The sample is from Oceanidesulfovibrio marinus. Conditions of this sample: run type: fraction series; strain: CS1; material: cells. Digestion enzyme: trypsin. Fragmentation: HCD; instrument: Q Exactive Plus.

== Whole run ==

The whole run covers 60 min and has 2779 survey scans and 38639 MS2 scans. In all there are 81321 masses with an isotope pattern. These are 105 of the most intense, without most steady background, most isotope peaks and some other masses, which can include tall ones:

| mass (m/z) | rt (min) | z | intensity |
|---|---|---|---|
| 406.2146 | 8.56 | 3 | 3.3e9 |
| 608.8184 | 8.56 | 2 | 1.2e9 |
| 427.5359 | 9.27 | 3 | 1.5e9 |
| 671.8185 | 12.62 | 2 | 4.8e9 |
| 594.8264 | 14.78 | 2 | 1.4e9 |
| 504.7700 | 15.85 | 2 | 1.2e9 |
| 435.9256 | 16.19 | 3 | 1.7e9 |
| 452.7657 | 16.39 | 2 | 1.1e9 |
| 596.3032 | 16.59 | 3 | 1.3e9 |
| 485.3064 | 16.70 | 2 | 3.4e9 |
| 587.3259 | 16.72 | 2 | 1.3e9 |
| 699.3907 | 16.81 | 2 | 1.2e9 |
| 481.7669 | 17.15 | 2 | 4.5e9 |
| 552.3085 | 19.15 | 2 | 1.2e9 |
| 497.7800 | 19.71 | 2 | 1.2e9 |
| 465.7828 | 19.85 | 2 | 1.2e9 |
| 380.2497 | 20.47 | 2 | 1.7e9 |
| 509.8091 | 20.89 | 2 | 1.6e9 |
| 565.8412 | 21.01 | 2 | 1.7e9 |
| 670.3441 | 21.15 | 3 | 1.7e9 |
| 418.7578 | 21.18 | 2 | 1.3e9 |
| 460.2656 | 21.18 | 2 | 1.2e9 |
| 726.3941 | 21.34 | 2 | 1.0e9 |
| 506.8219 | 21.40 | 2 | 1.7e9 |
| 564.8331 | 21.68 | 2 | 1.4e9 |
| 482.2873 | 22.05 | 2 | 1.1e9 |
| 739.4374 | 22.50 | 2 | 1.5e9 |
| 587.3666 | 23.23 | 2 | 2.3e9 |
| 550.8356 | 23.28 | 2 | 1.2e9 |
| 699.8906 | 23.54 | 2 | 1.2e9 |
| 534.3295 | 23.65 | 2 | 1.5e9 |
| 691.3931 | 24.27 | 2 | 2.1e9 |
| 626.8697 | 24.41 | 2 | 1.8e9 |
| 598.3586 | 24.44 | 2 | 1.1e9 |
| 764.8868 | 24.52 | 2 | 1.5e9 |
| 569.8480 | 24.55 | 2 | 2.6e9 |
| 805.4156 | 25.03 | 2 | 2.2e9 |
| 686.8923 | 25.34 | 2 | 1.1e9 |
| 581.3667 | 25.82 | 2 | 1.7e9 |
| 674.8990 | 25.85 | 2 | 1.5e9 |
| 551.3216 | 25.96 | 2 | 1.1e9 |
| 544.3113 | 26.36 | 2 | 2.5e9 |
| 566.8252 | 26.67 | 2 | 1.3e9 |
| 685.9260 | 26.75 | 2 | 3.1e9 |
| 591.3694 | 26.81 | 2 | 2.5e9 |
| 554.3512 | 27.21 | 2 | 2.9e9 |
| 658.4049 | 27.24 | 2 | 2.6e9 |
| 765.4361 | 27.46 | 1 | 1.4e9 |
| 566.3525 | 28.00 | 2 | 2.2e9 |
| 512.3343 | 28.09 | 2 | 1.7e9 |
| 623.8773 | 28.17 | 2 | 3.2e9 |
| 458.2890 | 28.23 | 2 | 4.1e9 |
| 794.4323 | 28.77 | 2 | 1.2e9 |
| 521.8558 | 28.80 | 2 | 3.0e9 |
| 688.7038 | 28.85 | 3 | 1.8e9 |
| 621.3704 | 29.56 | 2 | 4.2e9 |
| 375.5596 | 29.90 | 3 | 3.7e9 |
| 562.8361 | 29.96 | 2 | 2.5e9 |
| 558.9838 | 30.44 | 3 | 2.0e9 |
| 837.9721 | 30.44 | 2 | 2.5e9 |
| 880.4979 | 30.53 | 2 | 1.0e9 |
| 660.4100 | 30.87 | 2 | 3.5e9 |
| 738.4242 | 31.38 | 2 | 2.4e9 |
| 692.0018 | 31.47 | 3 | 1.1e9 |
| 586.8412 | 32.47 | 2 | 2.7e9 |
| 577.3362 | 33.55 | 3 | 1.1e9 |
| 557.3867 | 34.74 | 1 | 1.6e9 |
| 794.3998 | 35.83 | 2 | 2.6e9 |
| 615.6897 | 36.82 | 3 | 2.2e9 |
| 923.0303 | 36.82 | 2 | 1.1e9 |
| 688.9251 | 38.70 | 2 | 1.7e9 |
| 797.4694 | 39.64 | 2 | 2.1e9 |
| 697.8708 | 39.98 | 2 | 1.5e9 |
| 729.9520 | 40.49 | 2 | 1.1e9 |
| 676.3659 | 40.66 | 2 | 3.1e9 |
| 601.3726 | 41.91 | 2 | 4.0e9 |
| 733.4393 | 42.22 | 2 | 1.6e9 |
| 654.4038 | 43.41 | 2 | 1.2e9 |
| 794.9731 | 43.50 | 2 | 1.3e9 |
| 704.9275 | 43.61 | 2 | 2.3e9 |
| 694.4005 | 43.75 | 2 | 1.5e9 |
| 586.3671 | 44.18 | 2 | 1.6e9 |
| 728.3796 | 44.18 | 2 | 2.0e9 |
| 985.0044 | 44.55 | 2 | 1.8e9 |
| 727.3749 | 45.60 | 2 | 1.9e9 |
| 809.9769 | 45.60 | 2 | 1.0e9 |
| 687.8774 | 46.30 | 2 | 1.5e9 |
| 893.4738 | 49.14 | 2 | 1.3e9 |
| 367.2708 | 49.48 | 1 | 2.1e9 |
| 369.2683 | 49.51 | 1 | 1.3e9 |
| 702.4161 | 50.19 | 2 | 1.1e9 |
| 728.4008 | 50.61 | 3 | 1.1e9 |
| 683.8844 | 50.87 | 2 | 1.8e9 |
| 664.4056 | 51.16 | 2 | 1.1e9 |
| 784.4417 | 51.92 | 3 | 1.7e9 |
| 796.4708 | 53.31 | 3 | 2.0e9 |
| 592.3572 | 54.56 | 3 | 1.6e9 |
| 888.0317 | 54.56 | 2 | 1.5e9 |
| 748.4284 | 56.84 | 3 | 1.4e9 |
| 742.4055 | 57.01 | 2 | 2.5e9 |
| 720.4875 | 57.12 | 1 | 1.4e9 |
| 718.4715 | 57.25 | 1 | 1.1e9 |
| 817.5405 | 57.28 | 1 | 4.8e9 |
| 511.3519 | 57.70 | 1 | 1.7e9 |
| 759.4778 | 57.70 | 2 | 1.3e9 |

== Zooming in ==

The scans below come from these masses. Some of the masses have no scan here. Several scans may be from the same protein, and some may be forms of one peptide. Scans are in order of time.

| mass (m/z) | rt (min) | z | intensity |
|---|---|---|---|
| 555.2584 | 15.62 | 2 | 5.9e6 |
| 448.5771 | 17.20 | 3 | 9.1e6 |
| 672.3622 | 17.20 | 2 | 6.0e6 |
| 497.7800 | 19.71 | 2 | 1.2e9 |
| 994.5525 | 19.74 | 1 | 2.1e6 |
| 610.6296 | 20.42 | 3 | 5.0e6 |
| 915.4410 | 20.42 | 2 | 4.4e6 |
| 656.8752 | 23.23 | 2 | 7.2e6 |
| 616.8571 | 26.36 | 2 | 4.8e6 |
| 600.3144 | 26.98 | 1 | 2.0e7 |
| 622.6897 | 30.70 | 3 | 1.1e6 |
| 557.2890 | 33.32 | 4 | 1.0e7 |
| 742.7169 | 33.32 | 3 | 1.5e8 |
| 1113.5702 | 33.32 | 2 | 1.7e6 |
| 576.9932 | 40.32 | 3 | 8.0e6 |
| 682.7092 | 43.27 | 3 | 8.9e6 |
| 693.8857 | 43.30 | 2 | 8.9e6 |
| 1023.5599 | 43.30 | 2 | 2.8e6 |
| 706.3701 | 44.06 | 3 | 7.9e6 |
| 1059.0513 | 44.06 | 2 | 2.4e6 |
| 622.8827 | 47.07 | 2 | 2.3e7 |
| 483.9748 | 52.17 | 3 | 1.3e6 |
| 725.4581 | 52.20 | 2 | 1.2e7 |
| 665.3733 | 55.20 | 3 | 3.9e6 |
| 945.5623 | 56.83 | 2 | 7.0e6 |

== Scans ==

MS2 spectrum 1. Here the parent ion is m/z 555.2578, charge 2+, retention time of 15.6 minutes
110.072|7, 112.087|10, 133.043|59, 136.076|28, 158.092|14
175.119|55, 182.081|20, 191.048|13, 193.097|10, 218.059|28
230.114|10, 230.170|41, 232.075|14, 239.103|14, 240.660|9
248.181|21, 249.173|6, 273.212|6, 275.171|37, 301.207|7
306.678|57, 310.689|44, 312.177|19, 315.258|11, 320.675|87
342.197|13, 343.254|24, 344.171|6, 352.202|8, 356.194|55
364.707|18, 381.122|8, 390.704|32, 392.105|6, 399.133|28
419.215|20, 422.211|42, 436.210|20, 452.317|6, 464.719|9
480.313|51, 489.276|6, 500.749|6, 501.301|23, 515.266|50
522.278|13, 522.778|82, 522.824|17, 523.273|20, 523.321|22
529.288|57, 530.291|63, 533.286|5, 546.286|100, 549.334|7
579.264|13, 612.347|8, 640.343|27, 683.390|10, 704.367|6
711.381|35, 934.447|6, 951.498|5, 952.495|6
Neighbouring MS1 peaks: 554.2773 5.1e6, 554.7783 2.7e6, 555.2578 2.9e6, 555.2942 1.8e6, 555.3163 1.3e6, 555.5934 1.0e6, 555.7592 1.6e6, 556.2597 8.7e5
Peaks accounted for:
- y1, 182.08
- y2, 239.10
- y3, 399.13
- b1, 343.25
- b2, 480.31
- b3, 640.34
- b4, 711.38
- b4(2+), 356.19
- b5(2+), 436.21
- b6(2+), 464.72
- y3-H2O, 381.12
- a1, 315.26
- a2, 452.32
- a3, 612.35
- a4, 683.39
- C[+57.0215]AC[+57.0215] internal, 392.11
- immonium H, 110.07
- immonium C(cam), 133.04
- immonium Y, 136.08
- whole tag, 230.17
Best candidate: [+229.1629]-IHC[+57.0215]AC[+57.0215]GY, probability 98%
Protein: Large ribosomal subunit protein bL31 (rpmE, A0A6P1ZBY8)

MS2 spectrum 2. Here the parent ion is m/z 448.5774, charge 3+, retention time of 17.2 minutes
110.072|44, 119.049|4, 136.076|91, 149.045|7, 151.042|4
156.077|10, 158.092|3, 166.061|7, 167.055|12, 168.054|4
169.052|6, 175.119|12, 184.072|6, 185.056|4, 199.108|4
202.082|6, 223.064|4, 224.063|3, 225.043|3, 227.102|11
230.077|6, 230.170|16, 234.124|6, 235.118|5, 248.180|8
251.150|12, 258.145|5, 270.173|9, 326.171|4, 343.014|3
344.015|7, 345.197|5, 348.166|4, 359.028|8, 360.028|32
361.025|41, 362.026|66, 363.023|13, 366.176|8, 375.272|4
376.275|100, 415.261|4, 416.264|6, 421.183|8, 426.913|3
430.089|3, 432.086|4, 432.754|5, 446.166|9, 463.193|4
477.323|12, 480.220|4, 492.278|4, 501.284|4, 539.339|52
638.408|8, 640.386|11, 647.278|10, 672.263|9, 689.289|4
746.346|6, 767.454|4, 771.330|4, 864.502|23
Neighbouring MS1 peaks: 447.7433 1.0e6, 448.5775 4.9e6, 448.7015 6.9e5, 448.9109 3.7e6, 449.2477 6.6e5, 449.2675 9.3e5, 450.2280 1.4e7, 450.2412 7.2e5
Peaks accounted for:
- y1, 376.28
- y2, 539.34
- y2(2+), 270.17
- y3, 638.41
- y4, 767.45
- y5, 864.50
- y5(2+), 432.75
- y6(2+), 501.28
- b2, 230.08
- b4, 480.22
- y6-H2O(2+), 492.28
- b4-NH3, 463.19
- b6-NH3, 689.29
- a2, 202.08
- PE-CO internal, 199.11
- PE internal, 227.10
- HP internal, 235.12
- IH internal, 251.15
- PEV internal, 326.17
- DIH internal, 366.18
- immonium H, 110.07
- immonium Y, 136.08
- whole tag, 230.17
Best candidate: NDIHPEVYK[+229.1629], probability 99%
Protein: Large ribosomal subunit protein bL31 (rpmE, A0A6P1ZBY8)

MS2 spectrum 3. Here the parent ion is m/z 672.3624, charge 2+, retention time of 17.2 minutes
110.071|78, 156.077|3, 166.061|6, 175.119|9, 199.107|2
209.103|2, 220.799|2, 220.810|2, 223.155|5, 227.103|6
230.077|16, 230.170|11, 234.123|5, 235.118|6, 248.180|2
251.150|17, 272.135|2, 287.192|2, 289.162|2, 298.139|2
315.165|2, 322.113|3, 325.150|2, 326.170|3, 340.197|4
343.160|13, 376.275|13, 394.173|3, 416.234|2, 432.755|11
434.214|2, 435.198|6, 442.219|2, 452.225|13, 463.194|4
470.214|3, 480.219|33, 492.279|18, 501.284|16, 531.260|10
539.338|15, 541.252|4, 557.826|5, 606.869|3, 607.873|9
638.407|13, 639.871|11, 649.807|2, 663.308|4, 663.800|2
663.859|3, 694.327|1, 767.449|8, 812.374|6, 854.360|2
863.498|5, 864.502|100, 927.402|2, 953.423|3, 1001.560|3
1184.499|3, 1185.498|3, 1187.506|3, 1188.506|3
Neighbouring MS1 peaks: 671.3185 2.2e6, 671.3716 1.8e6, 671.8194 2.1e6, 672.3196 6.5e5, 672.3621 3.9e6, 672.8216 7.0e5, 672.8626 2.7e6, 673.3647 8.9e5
Same neutral mass as scan 2, in a different charge state and at about the same time. Recurring here: scan 2's b4, y1, y2, y3, y4, y5, y5(2+) and y6(2+).
Peaks accounted for:
- y1, 376.28
- y2, 539.34
- y3, 638.41
- y4, 767.45
- y5, 864.50
- y5(2+), 432.76
- y6, 1001.56
- y6(2+), 501.28
- y7(2+), 557.83
- b2, 230.08
- b3, 343.16
- b4, 480.22
- y6-H2O(2+), 492.28
- b3-H2O, 325.15
- b4-NH3, 463.19
- a3, 315.17
- a4, 452.23
- PE-CO internal, 199.11
- IH-CO internal, 223.16
- PE internal, 227.10
- HP internal, 235.12
- IH internal, 251.15
- PEV internal, 326.17
- immonium H, 110.07
- whole tag, 230.17
Best candidate: NDIHPEVYK[+229.1629], probability 99%
Protein: Large ribosomal subunit protein bL31 (rpmE, A0A6P1ZBY8)

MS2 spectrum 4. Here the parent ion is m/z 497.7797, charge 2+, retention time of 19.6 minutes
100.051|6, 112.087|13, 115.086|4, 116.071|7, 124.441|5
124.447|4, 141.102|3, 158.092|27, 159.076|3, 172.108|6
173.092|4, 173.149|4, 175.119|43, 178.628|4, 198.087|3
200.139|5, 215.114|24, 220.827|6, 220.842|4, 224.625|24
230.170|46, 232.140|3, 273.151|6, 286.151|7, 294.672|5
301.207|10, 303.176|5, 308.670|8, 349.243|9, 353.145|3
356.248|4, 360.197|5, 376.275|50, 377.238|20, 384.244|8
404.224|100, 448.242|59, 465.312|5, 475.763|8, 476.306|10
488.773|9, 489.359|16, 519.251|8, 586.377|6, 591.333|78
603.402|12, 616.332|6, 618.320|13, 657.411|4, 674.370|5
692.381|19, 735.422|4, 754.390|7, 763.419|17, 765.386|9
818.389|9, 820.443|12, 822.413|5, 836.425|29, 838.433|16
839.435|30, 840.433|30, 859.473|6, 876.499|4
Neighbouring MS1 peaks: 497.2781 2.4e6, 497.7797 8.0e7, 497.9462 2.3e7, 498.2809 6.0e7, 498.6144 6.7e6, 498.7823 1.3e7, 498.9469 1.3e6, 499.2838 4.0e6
Peaks accounted for:
- y1, 175.12
- y2, 232.14
- y3, 303.18
- y4, 404.22
- y5, 519.25
- y6, 618.32
- b1, 377.24
- b2, 476.31
- b3, 591.33
- b4, 692.38
- b5, 763.42
- b6, 820.44
- y1-NH3, 158.09
- y2-NH3, 215.11
- y3-NH3, 286.15
- b4-H2O, 674.37
- a1, 349.24
- a5, 735.42
- p-H2O(2+), 488.77
- TA internal, 173.09
- immonium R-NH3, 112.09
- whole tag, 230.17
Best candidate: [+229.1629]-FVDTAGR, probability 99%
Protein: Large ribosomal subunit protein bL31 (rpmE, A0A6P1ZBY8)

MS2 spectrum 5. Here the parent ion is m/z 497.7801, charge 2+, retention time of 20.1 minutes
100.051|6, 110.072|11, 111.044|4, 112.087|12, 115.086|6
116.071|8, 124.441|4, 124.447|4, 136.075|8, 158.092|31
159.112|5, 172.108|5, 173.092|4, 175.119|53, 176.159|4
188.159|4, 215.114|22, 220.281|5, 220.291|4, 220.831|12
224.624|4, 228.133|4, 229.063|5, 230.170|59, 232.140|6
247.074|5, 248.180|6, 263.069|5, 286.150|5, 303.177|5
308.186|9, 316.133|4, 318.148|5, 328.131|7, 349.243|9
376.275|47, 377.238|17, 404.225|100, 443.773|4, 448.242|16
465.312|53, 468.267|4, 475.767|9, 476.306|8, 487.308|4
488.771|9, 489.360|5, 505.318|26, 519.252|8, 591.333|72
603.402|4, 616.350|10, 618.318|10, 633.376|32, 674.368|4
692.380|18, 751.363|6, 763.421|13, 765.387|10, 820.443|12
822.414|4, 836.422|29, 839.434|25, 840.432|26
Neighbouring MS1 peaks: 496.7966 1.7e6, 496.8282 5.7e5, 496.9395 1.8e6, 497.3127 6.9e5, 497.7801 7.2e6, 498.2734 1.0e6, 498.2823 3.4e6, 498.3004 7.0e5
The same precursor as scan 4. The peaks in common include scan 4's b5, b6, y1, y2, y3, y4, y5 and y6.
Peaks accounted for:
- y1, 175.12
- y2, 232.14
- y3, 303.18
- y4, 404.23
- y5, 519.25
- y6, 618.32
- b1, 377.24
- b2, 476.31
- b3, 591.33
- b4, 692.38
- b5, 763.42
- b6, 820.44
- y1-NH3, 158.09
- y2-NH3, 215.11
- y3-NH3, 286.15
- b4-H2O, 674.37
- a1, 349.24
- p-H2O(2+), 488.77
- TA internal, 173.09
- immonium R-NH3, 112.09
- whole tag, 230.17
Best candidate: [+229.1629]-FVDTAGR, probability 99%
Protein: Large ribosomal subunit protein bL31 (rpmE, A0A6P1ZBY8)

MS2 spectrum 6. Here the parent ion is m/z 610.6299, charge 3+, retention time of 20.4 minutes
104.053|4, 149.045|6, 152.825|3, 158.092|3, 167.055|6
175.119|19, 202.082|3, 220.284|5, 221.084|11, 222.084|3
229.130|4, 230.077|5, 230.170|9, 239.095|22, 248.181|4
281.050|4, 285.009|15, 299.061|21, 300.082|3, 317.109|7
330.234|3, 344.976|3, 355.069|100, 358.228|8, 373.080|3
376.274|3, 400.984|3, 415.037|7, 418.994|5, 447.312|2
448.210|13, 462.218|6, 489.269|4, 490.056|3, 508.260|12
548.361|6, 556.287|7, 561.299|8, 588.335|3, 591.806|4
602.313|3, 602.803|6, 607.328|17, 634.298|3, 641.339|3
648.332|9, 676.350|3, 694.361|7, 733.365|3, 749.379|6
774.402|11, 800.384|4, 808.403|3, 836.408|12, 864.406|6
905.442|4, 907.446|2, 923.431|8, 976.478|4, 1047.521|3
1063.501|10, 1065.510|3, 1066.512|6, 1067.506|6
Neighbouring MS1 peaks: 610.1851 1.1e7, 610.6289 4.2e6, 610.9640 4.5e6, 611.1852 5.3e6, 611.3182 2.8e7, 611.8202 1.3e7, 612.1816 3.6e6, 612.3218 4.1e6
Peaks accounted for:
- y1, 175.12
- y4, 448.21
- y5, 561.30
- y6, 648.33
- y7, 749.38
- y8, 836.41
- y9, 907.45
- b2, 508.26
- b3, 607.33
- b4, 694.36
- b5, 808.40
- b6, 923.43
- y1-NH3, 158.09
- b4-H2O, 676.35
- SND internal, 317.11
- whole tag, 230.17
Best candidate: [+229.1629]-DYVSNDASTSLGSER, probability 99%
Protein: Glycoside hydrolase (E8L03_06920, A0ABX6NDJ2)
Probably mixed in: [+229.1629]-QMVGEMAAR, 2+, precursor 611.32. Ions: b2 489.27, b3 588.34, y6 634.30, y7 733.37, b5 774.40, y8 864.41, b6 905.44, b7 976.48, b8 1047.52

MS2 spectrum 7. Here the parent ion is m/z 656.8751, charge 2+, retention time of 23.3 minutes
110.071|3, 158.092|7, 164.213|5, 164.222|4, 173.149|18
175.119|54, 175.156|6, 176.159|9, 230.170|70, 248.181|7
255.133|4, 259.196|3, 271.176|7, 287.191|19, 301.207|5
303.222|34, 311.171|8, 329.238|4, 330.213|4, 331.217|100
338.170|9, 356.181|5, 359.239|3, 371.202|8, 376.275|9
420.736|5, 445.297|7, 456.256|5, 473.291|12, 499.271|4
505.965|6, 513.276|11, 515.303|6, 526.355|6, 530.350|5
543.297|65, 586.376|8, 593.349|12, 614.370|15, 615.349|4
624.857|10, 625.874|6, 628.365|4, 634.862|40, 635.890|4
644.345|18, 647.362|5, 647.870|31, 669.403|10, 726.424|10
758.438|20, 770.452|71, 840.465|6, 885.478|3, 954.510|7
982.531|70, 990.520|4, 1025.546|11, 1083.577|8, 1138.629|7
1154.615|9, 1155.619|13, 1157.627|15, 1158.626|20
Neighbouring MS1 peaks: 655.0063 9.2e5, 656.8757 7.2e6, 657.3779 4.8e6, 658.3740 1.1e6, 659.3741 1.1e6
Peaks accounted for:
- y1, 175.12
- y3, 359.24
- y6, 669.40
- y7, 770.45
- y8, 885.48
- y9, 982.53
- b1, 331.22
- b3, 543.30
- b4, 644.35
- b6, 840.47
- b7, 954.51
- b8, 1025.55
- b9, 1138.63
- y1-NH3, 158.09
- y2-NH3, 271.18
- y4-NH3, 456.26
- a1, 303.22
- a3, 515.30
- p-H2O(2+), 647.87
- PVN internal, 311.17
- whole tag, 230.17
Best candidate: [+229.1629]-TPDTPVNAIR, probability 99%
Protein: CRISPR-associated helicase Cas3 (cas3, A0ABX6NI19)

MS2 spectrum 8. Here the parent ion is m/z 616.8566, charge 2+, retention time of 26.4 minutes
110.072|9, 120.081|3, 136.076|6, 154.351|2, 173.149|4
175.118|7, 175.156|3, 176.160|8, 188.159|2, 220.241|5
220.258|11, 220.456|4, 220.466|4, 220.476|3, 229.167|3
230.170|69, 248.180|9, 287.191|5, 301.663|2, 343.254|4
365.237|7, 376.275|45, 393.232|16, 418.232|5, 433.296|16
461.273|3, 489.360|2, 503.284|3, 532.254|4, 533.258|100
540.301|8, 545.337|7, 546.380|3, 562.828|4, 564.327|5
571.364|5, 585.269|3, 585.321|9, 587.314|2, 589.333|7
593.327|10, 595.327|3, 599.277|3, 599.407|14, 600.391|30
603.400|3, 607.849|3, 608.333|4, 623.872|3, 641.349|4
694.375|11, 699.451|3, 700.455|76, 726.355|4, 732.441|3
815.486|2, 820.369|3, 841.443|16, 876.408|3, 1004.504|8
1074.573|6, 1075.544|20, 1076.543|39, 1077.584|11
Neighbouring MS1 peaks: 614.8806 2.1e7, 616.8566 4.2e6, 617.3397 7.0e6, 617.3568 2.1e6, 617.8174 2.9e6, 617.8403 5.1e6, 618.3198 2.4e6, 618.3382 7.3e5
Peaks accounted for:
- y1, 376.28
- y2, 433.30
- y3, 546.38
- y4, 603.40
- y5, 700.46
- y6, 815.49
- b1, 287.19
- b2, 418.23
- b3, 533.26
- p-H2O(2+), 607.85
- whole tag, 230.17
Best candidate: [+229.1629]-GMDPGLGK[+229.1629], probability 98%
Protein: CRISPR-associated helicase Cas3 (cas3, A0ABX6NI19)

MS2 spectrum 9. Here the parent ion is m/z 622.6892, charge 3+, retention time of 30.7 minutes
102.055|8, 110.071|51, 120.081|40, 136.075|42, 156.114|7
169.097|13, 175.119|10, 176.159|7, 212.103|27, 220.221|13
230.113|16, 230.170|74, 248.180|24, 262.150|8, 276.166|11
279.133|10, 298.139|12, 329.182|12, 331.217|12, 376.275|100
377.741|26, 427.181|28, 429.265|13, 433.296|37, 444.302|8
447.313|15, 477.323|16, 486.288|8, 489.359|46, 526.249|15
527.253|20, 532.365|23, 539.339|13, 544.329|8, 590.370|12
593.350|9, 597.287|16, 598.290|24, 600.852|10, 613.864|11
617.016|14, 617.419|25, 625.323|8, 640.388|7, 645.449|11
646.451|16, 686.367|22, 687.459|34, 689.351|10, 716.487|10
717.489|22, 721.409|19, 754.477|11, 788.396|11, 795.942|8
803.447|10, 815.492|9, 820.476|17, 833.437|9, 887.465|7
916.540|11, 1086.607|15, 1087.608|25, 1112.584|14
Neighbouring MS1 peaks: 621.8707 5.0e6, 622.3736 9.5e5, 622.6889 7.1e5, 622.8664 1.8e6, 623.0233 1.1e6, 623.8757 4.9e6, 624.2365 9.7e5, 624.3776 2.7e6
Peaks accounted for:
- y1, 376.28
- y2, 489.36
- y3, 617.42
- y4, 754.48
- y4(2+), 377.74
- b3, 593.35
- b4, 721.41
- b5, 820.48
- b7, 1112.58
- b8(2+), 625.32
- b9(2+), 689.35
- b5-NH3, 803.45
- p-NH3(3+), 617.02
- TVQ internal, 329.18
- immonium E, 102.06
- immonium H, 110.07
- immonium Y, 136.08
- whole tag, 230.17
Best candidate: [+229.1629]-YTVQVYEHQLK[+229.1629], probability 98%
Protein: CRISPR-associated helicase Cas3 (cas3, A0ABX6NI19)

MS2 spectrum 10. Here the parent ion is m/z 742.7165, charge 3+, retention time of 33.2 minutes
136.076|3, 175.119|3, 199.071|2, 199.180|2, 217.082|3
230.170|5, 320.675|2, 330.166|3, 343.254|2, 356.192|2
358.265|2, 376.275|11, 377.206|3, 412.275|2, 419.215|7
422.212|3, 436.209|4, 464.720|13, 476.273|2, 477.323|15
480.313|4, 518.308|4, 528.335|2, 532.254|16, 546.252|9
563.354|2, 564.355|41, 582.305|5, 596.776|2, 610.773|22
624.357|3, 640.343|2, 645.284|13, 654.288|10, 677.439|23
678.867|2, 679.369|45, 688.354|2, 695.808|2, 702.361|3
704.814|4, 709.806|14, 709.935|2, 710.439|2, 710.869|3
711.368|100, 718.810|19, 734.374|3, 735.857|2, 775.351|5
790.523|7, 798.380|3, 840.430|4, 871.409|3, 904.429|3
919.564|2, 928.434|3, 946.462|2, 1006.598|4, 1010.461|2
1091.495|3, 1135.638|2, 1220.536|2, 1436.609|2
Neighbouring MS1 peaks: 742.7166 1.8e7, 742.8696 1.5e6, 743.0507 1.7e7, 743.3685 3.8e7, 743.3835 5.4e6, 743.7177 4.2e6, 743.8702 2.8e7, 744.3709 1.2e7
Against scan 1, the neutral mass is about 1116.63 Da heavier. Recurring here: scan 1's b1, b2, b3, b4(2+), b5(2+) and b6(2+).
Peaks accounted for:
- y1, 376.28
- y2, 477.32
- y3, 564.36
- y4, 677.44
- y5, 790.52
- y6, 919.56
- y7, 1006.60
- y8, 1135.64
- b1, 343.25
- b2, 480.31
- b3, 640.34
- b3(2+), 320.68
- b4(2+), 356.19
- b5, 871.41
- b5(2+), 436.21
- b6, 928.43
- b6(2+), 464.72
- b7, 1091.50
- b7(2+), 546.25
- b8, 1220.54
- b8(2+), 610.77
- b9(2+), 654.29
- b10, 1436.61
- b10(2+), 718.81
- b11(2+), 775.35
- y1-H2O, 358.27
- b9-H2O(2+), 645.28
- b10-H2O(2+), 709.81
- ES-H2O internal, 199.07
- ES internal, 217.08
- SEL internal, 330.17
- immonium Y, 136.08
- whole tag, 230.17
Best candidate: [+229.1629]-IHC[+57.0215]AC[+57.0215]GYESELLSTK[+229.1629], probability 99%
Protein: Large ribosomal subunit protein bL31 (rpmE, A0A6P1ZBY8)

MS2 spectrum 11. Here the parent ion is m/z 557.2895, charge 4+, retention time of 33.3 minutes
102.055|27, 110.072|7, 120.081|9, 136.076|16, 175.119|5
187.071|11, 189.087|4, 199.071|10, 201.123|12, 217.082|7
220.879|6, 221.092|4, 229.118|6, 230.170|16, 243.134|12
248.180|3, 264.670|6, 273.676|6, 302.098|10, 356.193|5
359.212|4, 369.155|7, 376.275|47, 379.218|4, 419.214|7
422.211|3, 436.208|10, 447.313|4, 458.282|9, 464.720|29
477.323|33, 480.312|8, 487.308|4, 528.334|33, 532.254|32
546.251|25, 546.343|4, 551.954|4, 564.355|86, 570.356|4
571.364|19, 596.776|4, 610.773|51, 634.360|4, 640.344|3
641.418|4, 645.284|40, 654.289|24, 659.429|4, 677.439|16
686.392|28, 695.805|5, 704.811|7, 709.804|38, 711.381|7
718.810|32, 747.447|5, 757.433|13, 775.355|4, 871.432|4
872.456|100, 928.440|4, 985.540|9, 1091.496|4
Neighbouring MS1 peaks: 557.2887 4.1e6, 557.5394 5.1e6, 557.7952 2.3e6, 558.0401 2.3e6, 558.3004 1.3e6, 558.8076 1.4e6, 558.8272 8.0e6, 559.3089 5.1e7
Same neutral mass as scan 10, at another charge and at about the same time. Recurring here: that scan's b8(2+), b9(2+), b10(2+), b11(2+), y1, y2, y3 and y4.
Peaks accounted for:
- y1, 376.28
- y2, 477.32
- y3, 564.36
- y4, 677.44
- b2, 480.31
- b3, 640.34
- b4, 711.38
- b4(2+), 356.19
- b5(2+), 436.21
- b6, 928.44
- b6(2+), 464.72
- b7, 1091.50
- b7(2+), 546.25
- b8(2+), 610.77
- b9(2+), 654.29
- b10(2+), 718.81
- b11(2+), 775.36
- y3-H2O, 546.34
- y3-H2O(2+), 273.68
- y4-H2O, 659.43
- b9-H2O(2+), 645.28
- b10-H2O(2+), 709.80
- ST internal, 189.09
- ES-H2O internal, 199.07
- LS internal, 201.12
- ES internal, 217.08
- GY internal, 221.09
- EL internal, 243.13
- immonium E, 102.06
- immonium H, 110.07
- immonium Y, 136.08
- whole tag, 230.17
Best candidate: [+229.1629]-IHC[+57.0215]AC[+57.0215]GYESELLSTK[+229.1629], probability 99%
Protein: Large ribosomal subunit protein bL31 (rpmE, A0A6P1ZBY8)

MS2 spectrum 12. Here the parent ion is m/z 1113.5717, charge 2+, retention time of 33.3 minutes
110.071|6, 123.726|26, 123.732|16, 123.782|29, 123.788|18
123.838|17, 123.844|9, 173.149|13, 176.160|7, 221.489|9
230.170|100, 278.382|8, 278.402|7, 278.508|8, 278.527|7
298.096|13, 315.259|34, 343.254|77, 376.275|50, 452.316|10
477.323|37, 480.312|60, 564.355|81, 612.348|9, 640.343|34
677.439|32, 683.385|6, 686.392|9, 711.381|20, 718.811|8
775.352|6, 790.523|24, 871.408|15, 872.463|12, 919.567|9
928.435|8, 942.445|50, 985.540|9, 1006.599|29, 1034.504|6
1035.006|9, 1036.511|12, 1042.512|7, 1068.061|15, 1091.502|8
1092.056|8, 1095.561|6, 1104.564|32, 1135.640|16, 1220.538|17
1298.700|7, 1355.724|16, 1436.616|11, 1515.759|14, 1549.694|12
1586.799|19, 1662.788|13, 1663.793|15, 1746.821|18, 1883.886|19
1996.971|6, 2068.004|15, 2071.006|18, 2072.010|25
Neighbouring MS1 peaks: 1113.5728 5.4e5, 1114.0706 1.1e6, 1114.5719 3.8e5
The same neutral mass as scan 11, at another charge and at about the same time. Recurring here: that scan's b6, b7, b10(2+), b11(2+), y1, y2, y3 and y4.
Peaks accounted for:
- y1, 376.28
- y2, 477.32
- y3, 564.36
- y4, 677.44
- y5, 790.52
- y6, 919.57
- y7, 1006.60
- y8, 1135.64
- y9, 1298.70
- y10, 1355.72
- y11, 1515.76
- y12, 1586.80
- y13, 1746.82
- y14, 1883.89
- y14(2+), 942.45
- b1, 343.25
- b2, 480.31
- b3, 640.34
- b4, 711.38
- b5, 871.41
- b6, 928.44
- b7, 1091.50
- b8, 1220.54
- b10, 1436.62
- b10(2+), 718.81
- b11, 1549.69
- b11(2+), 775.35
- b12, 1662.79
- a1, 315.26
- a2, 452.32
- a3, 612.35
- a4, 683.39
- p-H2O(2+), 1104.56
- HC[+57.0215] internal, 298.10
- immonium H, 110.07
- whole tag, 230.17
- b12 M+1, 1663.79
Best candidate: [+229.1629]-IHC[+57.0215]AC[+57.0215]GYESELLSTK[+229.1629], probability 99%
Protein: Large ribosomal subunit protein bL31 (rpmE, A0A6P1ZBY8)

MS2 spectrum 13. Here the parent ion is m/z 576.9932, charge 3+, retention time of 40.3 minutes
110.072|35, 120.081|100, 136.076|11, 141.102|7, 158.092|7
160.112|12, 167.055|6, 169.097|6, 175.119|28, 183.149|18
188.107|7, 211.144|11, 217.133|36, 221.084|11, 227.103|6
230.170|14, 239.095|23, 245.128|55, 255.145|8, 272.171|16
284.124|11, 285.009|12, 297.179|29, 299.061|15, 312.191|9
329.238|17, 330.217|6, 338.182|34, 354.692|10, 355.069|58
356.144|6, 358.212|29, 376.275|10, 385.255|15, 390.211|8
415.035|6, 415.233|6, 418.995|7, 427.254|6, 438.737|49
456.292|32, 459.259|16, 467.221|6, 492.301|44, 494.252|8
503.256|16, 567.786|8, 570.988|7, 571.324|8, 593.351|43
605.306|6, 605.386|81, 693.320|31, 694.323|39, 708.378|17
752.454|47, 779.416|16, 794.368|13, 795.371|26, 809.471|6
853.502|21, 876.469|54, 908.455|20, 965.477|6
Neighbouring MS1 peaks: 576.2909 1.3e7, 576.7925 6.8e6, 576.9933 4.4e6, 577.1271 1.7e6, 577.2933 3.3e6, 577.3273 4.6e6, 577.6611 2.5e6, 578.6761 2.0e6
Peaks accounted for:
- y1, 175.12
- y2, 272.17
- y3, 385.26
- y4, 456.29
- y5, 593.35
- y5(2+), 297.18
- y6, 708.38
- y6(2+), 354.69
- y7, 779.42
- y7(2+), 390.21
- y8, 876.47
- y8(2+), 438.74
- b1, 329.24
- b2, 492.30
- b3, 605.39
- b4, 752.45
- b5, 853.50
- y1-NH3, 158.09
- y2-NH3, 255.15
- p-H2O(3+), 570.99
- PA-CO internal, 141.10
- PA internal, 169.10
- LP-CO internal, 183.15
- LP internal, 211.14
- PAD internal, 284.12
- IFTP internal, 459.26
- PADHAL internal, 605.31
- immonium H, 110.07
- immonium F, 120.08
- immonium Y, 136.08
- whole tag, 230.17
- p-H2O(3+) M+1, 571.32
Best candidate: [+229.1629]-VYIFTPADHALPR, probability 99%
Protein: CRISPR-associated helicase Cas3 (cas3, A0ABX6NI19)

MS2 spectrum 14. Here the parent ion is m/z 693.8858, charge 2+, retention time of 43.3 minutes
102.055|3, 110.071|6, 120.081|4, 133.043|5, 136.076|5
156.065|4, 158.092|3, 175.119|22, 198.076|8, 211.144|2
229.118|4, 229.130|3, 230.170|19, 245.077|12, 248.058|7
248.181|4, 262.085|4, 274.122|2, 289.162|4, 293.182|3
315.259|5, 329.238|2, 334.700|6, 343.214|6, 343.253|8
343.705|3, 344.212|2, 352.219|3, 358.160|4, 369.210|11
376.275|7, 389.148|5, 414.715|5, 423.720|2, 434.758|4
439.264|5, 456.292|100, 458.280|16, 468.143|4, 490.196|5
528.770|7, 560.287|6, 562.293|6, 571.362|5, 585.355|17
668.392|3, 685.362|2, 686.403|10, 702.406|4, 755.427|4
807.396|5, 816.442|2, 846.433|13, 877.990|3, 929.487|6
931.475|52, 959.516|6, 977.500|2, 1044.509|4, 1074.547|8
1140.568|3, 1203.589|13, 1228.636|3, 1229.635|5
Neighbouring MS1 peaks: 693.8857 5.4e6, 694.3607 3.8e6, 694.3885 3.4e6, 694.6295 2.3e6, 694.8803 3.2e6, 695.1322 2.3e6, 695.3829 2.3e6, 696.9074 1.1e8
Peaks accounted for:
- y1, 175.12
- y4, 456.29
- y6, 685.36
- y8, 929.49
- y9, 1044.51
- b1, 343.25
- b2, 458.28
- b3, 571.36
- b4, 702.41
- b5, 816.44
- b6, 931.48
- y1-NH3, 158.09
- y2-NH3, 229.13
- y4-NH3, 439.26
- a1, 315.26
- PL internal, 211.14
- DI internal, 229.12
- whole tag, 230.17
Best candidate: [+229.1629]-IDIMNDPLAR, probability 99%
Protein: Glycoside hydrolase (E8L03_06920, A0ABX6NDJ2)

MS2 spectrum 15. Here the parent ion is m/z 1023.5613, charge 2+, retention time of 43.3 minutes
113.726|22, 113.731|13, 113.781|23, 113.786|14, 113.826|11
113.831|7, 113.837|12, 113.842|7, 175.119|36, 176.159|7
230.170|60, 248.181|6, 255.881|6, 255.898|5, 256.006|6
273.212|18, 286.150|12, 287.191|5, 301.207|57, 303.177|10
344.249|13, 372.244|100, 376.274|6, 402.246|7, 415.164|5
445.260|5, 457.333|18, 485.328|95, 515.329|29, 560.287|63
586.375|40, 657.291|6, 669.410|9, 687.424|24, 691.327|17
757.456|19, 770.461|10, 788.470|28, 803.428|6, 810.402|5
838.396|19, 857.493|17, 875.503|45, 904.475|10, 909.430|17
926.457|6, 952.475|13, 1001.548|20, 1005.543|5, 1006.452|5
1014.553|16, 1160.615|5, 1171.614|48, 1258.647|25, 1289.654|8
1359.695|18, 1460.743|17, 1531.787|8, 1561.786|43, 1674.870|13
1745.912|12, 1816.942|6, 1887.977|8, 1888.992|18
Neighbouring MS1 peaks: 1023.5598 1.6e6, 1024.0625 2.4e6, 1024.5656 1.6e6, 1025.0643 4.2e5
Peaks accounted for:
- y1, 175.12
- y2, 303.18
- y3, 402.25
- y4, 515.33
- y6, 757.46
- y10, 1171.61
- y11, 1258.65
- y12, 1359.70
- y13, 1460.74
- y14, 1561.79
- y15, 1674.87
- y16, 1745.91
- b1, 301.21
- b2, 372.24
- b3, 485.33
- b4, 586.38
- b5, 687.42
- b6, 788.47
- b7, 875.50
- b10, 1160.62
- b11, 1289.65
- b13, 1531.79
- y2-NH3, 286.15
- b5-H2O, 669.41
- b6-H2O, 770.46
- b7-H2O, 857.49
- a1, 273.21
- a2, 344.25
- a3, 457.33
- p-H2O(2+), 1014.55
- PGME internal, 415.16
- PGMELE internal, 657.29
- whole tag, 230.17
Best candidate: [+229.1629]-AAITTTSPGMELELVQR, probability 99%
Protein: Glycoside hydrolase (E8L03_06920, A0ABX6NDJ2)

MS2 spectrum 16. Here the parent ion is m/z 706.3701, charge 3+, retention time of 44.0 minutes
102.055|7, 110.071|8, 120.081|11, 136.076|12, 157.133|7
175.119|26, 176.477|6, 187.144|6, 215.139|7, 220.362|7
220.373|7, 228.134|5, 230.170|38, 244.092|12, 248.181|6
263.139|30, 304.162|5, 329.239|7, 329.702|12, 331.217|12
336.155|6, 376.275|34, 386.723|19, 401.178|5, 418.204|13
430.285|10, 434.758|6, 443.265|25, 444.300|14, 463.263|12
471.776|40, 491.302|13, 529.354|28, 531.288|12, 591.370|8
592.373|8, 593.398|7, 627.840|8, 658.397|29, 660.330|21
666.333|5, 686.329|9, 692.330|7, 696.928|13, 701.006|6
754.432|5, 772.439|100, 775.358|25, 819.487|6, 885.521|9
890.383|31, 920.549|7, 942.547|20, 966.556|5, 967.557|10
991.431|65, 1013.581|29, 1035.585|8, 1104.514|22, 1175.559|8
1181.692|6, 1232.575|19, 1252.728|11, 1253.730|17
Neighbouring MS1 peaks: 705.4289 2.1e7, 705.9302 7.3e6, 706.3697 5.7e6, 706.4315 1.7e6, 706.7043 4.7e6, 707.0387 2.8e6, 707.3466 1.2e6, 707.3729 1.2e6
Peaks accounted for:
- y1, 175.12
- y2, 304.16
- y3, 418.20
- y4, 531.29
- y5, 660.33
- y6, 775.36
- y7, 890.38
- y8, 991.43
- y9, 1104.51
- y10, 1175.56
- y11, 1232.58
- b1, 329.24
- b2, 430.29
- b3, 529.35
- b4, 658.40
- b5, 772.44
- b6, 885.52
- b7, 942.55
- b8, 1013.58
- y3-NH3, 401.18
- b5-H2O, 754.43
- LT-CO internal, 187.14
- LT internal, 215.14
- NL internal, 228.13
- EN internal, 244.09
- immonium E, 102.06
- whole tag, 230.17
Best candidate: [+229.1629]-VTVENLGALTDDELNER, probability 99%
Protein: CRISPR-associated helicase Cas3 (cas3, A0ABX6NI19)

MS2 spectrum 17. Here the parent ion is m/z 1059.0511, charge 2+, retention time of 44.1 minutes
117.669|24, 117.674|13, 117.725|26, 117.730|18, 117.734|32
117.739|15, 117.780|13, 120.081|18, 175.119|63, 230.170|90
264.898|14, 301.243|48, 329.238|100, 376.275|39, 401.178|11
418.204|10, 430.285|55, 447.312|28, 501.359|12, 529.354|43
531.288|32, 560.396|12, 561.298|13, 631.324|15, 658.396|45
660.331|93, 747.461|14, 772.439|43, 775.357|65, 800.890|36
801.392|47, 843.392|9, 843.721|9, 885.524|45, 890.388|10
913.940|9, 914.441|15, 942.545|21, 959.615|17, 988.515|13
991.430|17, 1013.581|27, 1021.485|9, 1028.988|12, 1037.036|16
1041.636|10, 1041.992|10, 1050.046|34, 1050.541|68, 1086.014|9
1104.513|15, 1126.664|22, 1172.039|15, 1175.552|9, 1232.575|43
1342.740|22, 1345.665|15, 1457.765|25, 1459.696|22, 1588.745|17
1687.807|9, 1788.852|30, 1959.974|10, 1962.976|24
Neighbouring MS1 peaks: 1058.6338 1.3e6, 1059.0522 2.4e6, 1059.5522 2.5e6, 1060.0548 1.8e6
The same neutral mass as scan 16, at another charge and at about the same time. Recurring here: scan 16's y4, y5, y6, y7, y8, y9, y10 and y11.
Peaks accounted for:
- y1, 175.12
- y3, 418.20
- y4, 531.29
- y5, 660.33
- y6, 775.36
- y7, 890.39
- y8, 991.43
- y9, 1104.51
- y10, 1175.55
- y11, 1232.58
- y12, 1345.67
- y13, 1459.70
- y14, 1588.75
- y15, 1687.81
- y16, 1788.85
- b1, 329.24
- b2, 430.29
- b3, 529.35
- b4, 658.40
- b5, 772.44
- b6, 885.52
- b7, 942.55
- b8, 1013.58
- b9, 1126.66
- b11, 1342.74
- b12, 1457.77
- y3-NH3, 401.18
- a1, 301.24
- a3, 501.36
- p-H2O(2+), 1050.05
- p-NH3(2+), 1050.54
- whole tag, 230.17
Best candidate: [+229.1629]-VTVENLGALTDDELNER, probability 99%
Protein: CRISPR-associated helicase Cas3 (cas3, A0ABX6NI19)

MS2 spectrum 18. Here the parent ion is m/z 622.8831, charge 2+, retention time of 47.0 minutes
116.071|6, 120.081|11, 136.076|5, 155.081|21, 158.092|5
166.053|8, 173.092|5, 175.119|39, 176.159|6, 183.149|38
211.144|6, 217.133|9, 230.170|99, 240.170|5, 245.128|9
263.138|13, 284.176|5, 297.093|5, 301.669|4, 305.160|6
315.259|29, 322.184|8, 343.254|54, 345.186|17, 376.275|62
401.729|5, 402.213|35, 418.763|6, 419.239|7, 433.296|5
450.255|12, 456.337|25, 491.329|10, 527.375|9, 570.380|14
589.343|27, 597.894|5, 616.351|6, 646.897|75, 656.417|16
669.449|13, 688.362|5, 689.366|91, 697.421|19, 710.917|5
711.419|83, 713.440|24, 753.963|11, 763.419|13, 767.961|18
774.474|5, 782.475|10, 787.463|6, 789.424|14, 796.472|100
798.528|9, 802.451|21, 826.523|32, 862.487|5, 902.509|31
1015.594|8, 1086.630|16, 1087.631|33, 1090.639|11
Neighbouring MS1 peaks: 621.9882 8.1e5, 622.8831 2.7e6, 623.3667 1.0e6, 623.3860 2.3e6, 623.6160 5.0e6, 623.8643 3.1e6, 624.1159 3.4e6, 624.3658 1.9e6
Peaks accounted for:
- y1, 175.12
- y2, 322.18
- y3, 419.24
- y5, 589.34
- y7, 789.42
- y8, 902.51
- b1, 343.25
- b2, 456.34
- b3, 527.38
- b4, 656.42
- b5, 713.44
- b6, 826.52
- y1-NH3, 158.09
- y2-NH3, 305.16
- y3-NH3, 402.21
- a1, 315.26
- a6, 798.53
- immonium F, 120.08
- whole tag, 230.17
Best candidate: [+229.1629]-IIAEGLPFR, probability 99%
Protein: Glycoside hydrolase (E8L03_06920, A0ABX6NDJ2)

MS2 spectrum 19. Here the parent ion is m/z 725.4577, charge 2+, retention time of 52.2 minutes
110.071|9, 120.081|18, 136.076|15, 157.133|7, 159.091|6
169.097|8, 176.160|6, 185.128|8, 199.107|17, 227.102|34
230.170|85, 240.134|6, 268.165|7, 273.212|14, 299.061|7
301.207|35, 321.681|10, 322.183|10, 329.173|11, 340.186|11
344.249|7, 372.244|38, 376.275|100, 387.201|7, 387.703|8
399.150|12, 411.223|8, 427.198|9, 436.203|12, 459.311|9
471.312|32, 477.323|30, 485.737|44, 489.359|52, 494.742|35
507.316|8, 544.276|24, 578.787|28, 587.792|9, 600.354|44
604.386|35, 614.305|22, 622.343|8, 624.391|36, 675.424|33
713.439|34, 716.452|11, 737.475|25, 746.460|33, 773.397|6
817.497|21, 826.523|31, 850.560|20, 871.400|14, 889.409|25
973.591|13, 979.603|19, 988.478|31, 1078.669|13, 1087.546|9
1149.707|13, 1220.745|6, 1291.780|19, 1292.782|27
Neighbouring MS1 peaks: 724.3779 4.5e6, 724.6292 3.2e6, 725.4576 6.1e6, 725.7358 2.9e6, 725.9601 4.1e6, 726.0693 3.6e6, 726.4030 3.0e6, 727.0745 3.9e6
Peaks accounted for:
- y1, 376.28
- y2, 477.32
- y3, 624.39
- y4, 737.48
- y5, 850.56
- y6, 979.60
- y7, 1078.67
- y8, 1149.71
- b1, 301.21
- b2, 372.24
- b3, 471.31
- b4, 600.35
- b5, 713.44
- b6, 826.52
- b7, 973.59
- y2-H2O, 459.31
- a1, 273.21
- a2, 344.25
- p-H2O(2+), 716.45
- immonium F, 120.08
- whole tag, 230.17
Best candidate: [+229.1629]-AAVELLFTK[+229.1629], probability 99%
Protein: Uncharacterized protein (E8L03_08115, A0ABX6NE65)

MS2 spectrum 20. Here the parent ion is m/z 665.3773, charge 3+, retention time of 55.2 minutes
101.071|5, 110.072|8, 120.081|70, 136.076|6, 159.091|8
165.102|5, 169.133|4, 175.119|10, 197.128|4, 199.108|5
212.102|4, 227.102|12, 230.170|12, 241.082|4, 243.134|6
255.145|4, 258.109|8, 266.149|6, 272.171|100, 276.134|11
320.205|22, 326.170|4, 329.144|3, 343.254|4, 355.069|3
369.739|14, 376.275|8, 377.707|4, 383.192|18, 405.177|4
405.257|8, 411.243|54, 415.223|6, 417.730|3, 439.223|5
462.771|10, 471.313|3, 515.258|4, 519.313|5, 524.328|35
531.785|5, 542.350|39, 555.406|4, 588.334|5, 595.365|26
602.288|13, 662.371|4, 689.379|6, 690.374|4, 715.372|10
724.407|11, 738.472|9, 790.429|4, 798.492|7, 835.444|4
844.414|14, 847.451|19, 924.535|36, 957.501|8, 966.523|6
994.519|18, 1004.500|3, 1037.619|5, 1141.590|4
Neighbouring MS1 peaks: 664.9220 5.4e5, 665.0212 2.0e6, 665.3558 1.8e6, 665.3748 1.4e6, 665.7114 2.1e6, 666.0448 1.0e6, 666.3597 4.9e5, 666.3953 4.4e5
Peaks accounted for:
- y1, 175.12
- y2, 272.17
- y4, 515.26
- y5, 602.29
- y6, 715.37
- y7, 844.41
- y8, 957.50
- b1, 343.25
- b3, 471.31
- b4, 542.35
- b6, 738.47
- b8, 924.54
- b9, 1037.62
- y2-NH3, 255.15
- PVAD internal, 383.19
- immonium Q, 101.07
- whole tag, 230.17
Best candidate: [+229.1629]-IAGAPVADLLELSQDPR, probability 99%
Protein: Glycoside hydrolase (E8L03_06920, A0ABX6NDJ2)

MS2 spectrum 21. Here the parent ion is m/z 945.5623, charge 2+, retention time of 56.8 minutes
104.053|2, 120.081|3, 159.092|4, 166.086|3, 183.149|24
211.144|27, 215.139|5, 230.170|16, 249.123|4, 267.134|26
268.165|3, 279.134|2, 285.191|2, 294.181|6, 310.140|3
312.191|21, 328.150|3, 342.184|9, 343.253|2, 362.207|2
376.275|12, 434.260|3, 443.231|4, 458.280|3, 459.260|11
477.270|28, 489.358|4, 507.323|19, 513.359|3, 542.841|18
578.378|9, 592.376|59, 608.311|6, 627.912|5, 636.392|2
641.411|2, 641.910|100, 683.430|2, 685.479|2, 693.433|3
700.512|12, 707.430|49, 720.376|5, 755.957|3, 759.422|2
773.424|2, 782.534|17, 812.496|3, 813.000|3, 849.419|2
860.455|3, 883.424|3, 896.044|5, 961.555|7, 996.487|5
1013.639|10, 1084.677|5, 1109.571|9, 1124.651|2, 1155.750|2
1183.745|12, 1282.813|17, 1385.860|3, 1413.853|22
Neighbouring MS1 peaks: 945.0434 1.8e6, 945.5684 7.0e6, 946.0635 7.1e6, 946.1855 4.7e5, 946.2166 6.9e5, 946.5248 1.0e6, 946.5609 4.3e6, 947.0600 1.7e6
Peaks accounted for:
- y1, 166.09
- y2, 267.13
- y4, 477.27
- y5, 608.31
- b1, 343.25
- b2, 700.51
- b5, 1013.64
- b6, 1084.68
- b6(2+), 542.84
- b7, 1183.75
- b7(2+), 592.38
- b8, 1282.81
- b8(2+), 641.91
- b9, 1413.85
- b9(2+), 707.43
- b10(2+), 755.96
- b11(2+), 812.50
- y2-H2O, 249.12
- y3-H2O, 362.21
- y4-H2O, 459.26
- a7, 1155.75
- a9, 1385.86
- PL-CO internal, 183.15
- PL internal, 211.14
- LT internal, 215.14
- PLT-H2O internal, 294.18
- PLT internal, 312.19
- MPL internal, 342.18
- MPLT internal, 443.23
- immonium M, 104.05
- immonium F, 120.08
- whole tag, 230.17
- b11(2+) M+1, 813.00
Best candidate: [+229.1629]-LK[+229.1629]PTDAVVMPLTF, probability 99%
Protein: Glycoside hydrolase (E8L03_06920, A0ABX6NDJ2)

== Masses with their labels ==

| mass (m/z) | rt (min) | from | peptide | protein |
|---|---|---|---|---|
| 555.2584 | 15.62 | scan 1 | [+229.1629]-IHC[+57.0215]AC[+57.0215]GY | rpmE |
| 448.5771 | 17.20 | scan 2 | NDIHPEVYK[+229.1629] | rpmE |
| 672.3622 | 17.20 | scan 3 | NDIHPEVYK[+229.1629] | rpmE |
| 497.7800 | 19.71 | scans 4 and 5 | [+229.1629]-FVDTAGR | rpmE |
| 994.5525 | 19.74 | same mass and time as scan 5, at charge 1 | [+229.1629]-FVDTAGR | rpmE |
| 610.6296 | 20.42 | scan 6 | [+229.1629]-DYVSNDASTSLGSER | Glycoside hydrolase (A0ABX6NDJ2) |
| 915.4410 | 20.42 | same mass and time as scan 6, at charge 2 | [+229.1629]-DYVSNDASTSLGSER | Glycoside hydrolase (A0ABX6NDJ2) |
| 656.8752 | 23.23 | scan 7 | [+229.1629]-TPDTPVNAIR | cas3 |
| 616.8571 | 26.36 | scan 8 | [+229.1629]-GMDPGLGK[+229.1629] | cas3 |
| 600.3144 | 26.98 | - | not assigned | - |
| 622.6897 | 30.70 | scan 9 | [+229.1629]-YTVQVYEHQLK[+229.1629] | cas3 |
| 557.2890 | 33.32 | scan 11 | [+229.1629]-IHC[+57.0215]AC[+57.0215]GYESELLSTK[+229.1629] | rpmE |
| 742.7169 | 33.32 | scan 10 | [+229.1629]-IHC[+57.0215]AC[+57.0215]GYESELLSTK[+229.1629] | rpmE |
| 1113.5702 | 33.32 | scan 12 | [+229.1629]-IHC[+57.0215]AC[+57.0215]GYESELLSTK[+229.1629] | rpmE |
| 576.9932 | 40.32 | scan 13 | [+229.1629]-VYIFTPADHALPR | cas3 |
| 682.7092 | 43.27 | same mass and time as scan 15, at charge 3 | [+229.1629]-AAITTTSPGMELELVQR | Glycoside hydrolase (A0ABX6NDJ2) |
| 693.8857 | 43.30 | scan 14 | [+229.1629]-IDIMNDPLAR | Glycoside hydrolase (A0ABX6NDJ2) |
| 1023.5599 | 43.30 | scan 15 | [+229.1629]-AAITTTSPGMELELVQR | Glycoside hydrolase (A0ABX6NDJ2) |
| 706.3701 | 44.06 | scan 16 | [+229.1629]-VTVENLGALTDDELNER | cas3 |
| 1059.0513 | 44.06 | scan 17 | [+229.1629]-VTVENLGALTDDELNER | cas3 |
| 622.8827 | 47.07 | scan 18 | [+229.1629]-IIAEGLPFR | Glycoside hydrolase (A0ABX6NDJ2) |
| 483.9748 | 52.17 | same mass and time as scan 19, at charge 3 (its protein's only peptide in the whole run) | [+229.1629]-AAVELLFTK[+229.1629] | Uncharacterized protein (A0ABX6NE65) (rests on one peptide) |
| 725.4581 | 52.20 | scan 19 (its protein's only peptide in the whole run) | [+229.1629]-AAVELLFTK[+229.1629] | Uncharacterized protein (A0ABX6NE65) (rests on one peptide) |
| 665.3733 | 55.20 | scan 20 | [+229.1629]-IAGAPVADLLELSQDPR | Glycoside hydrolase (A0ABX6NDJ2) |
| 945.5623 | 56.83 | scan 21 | [+229.1629]-LK[+229.1629]PTDAVVMPLTF | Glycoside hydrolase (A0ABX6NDJ2) |

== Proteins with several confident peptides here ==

- Scans 1, 2, 3, 4, 5, 10, 11 and 12: 4 peptides of Large ribosomal subunit protein bL31 (rpmE, A0A6P1ZBY8). These scans cover residues 3-11, 14-28 and 50-56 of its 74 residues.
- Scans 6, 14, 15, 18, 20 and 21: 6 peptides of Glycoside hydrolase (E8L03_06920, A0ABX6NDJ2). These scans cover residues 41-72, 293-305, 376-384, 430-446 and 455-464 of its 480 residues.
- Scans 7, 8, 9, 13, 16 and 17: 5 peptides of CRISPR-associated helicase Cas3 (cas3, A0ABX6NI19). These scans cover residues 89-96, 214-223, 435-451, 565-577 and 689-699 of its 737 residues.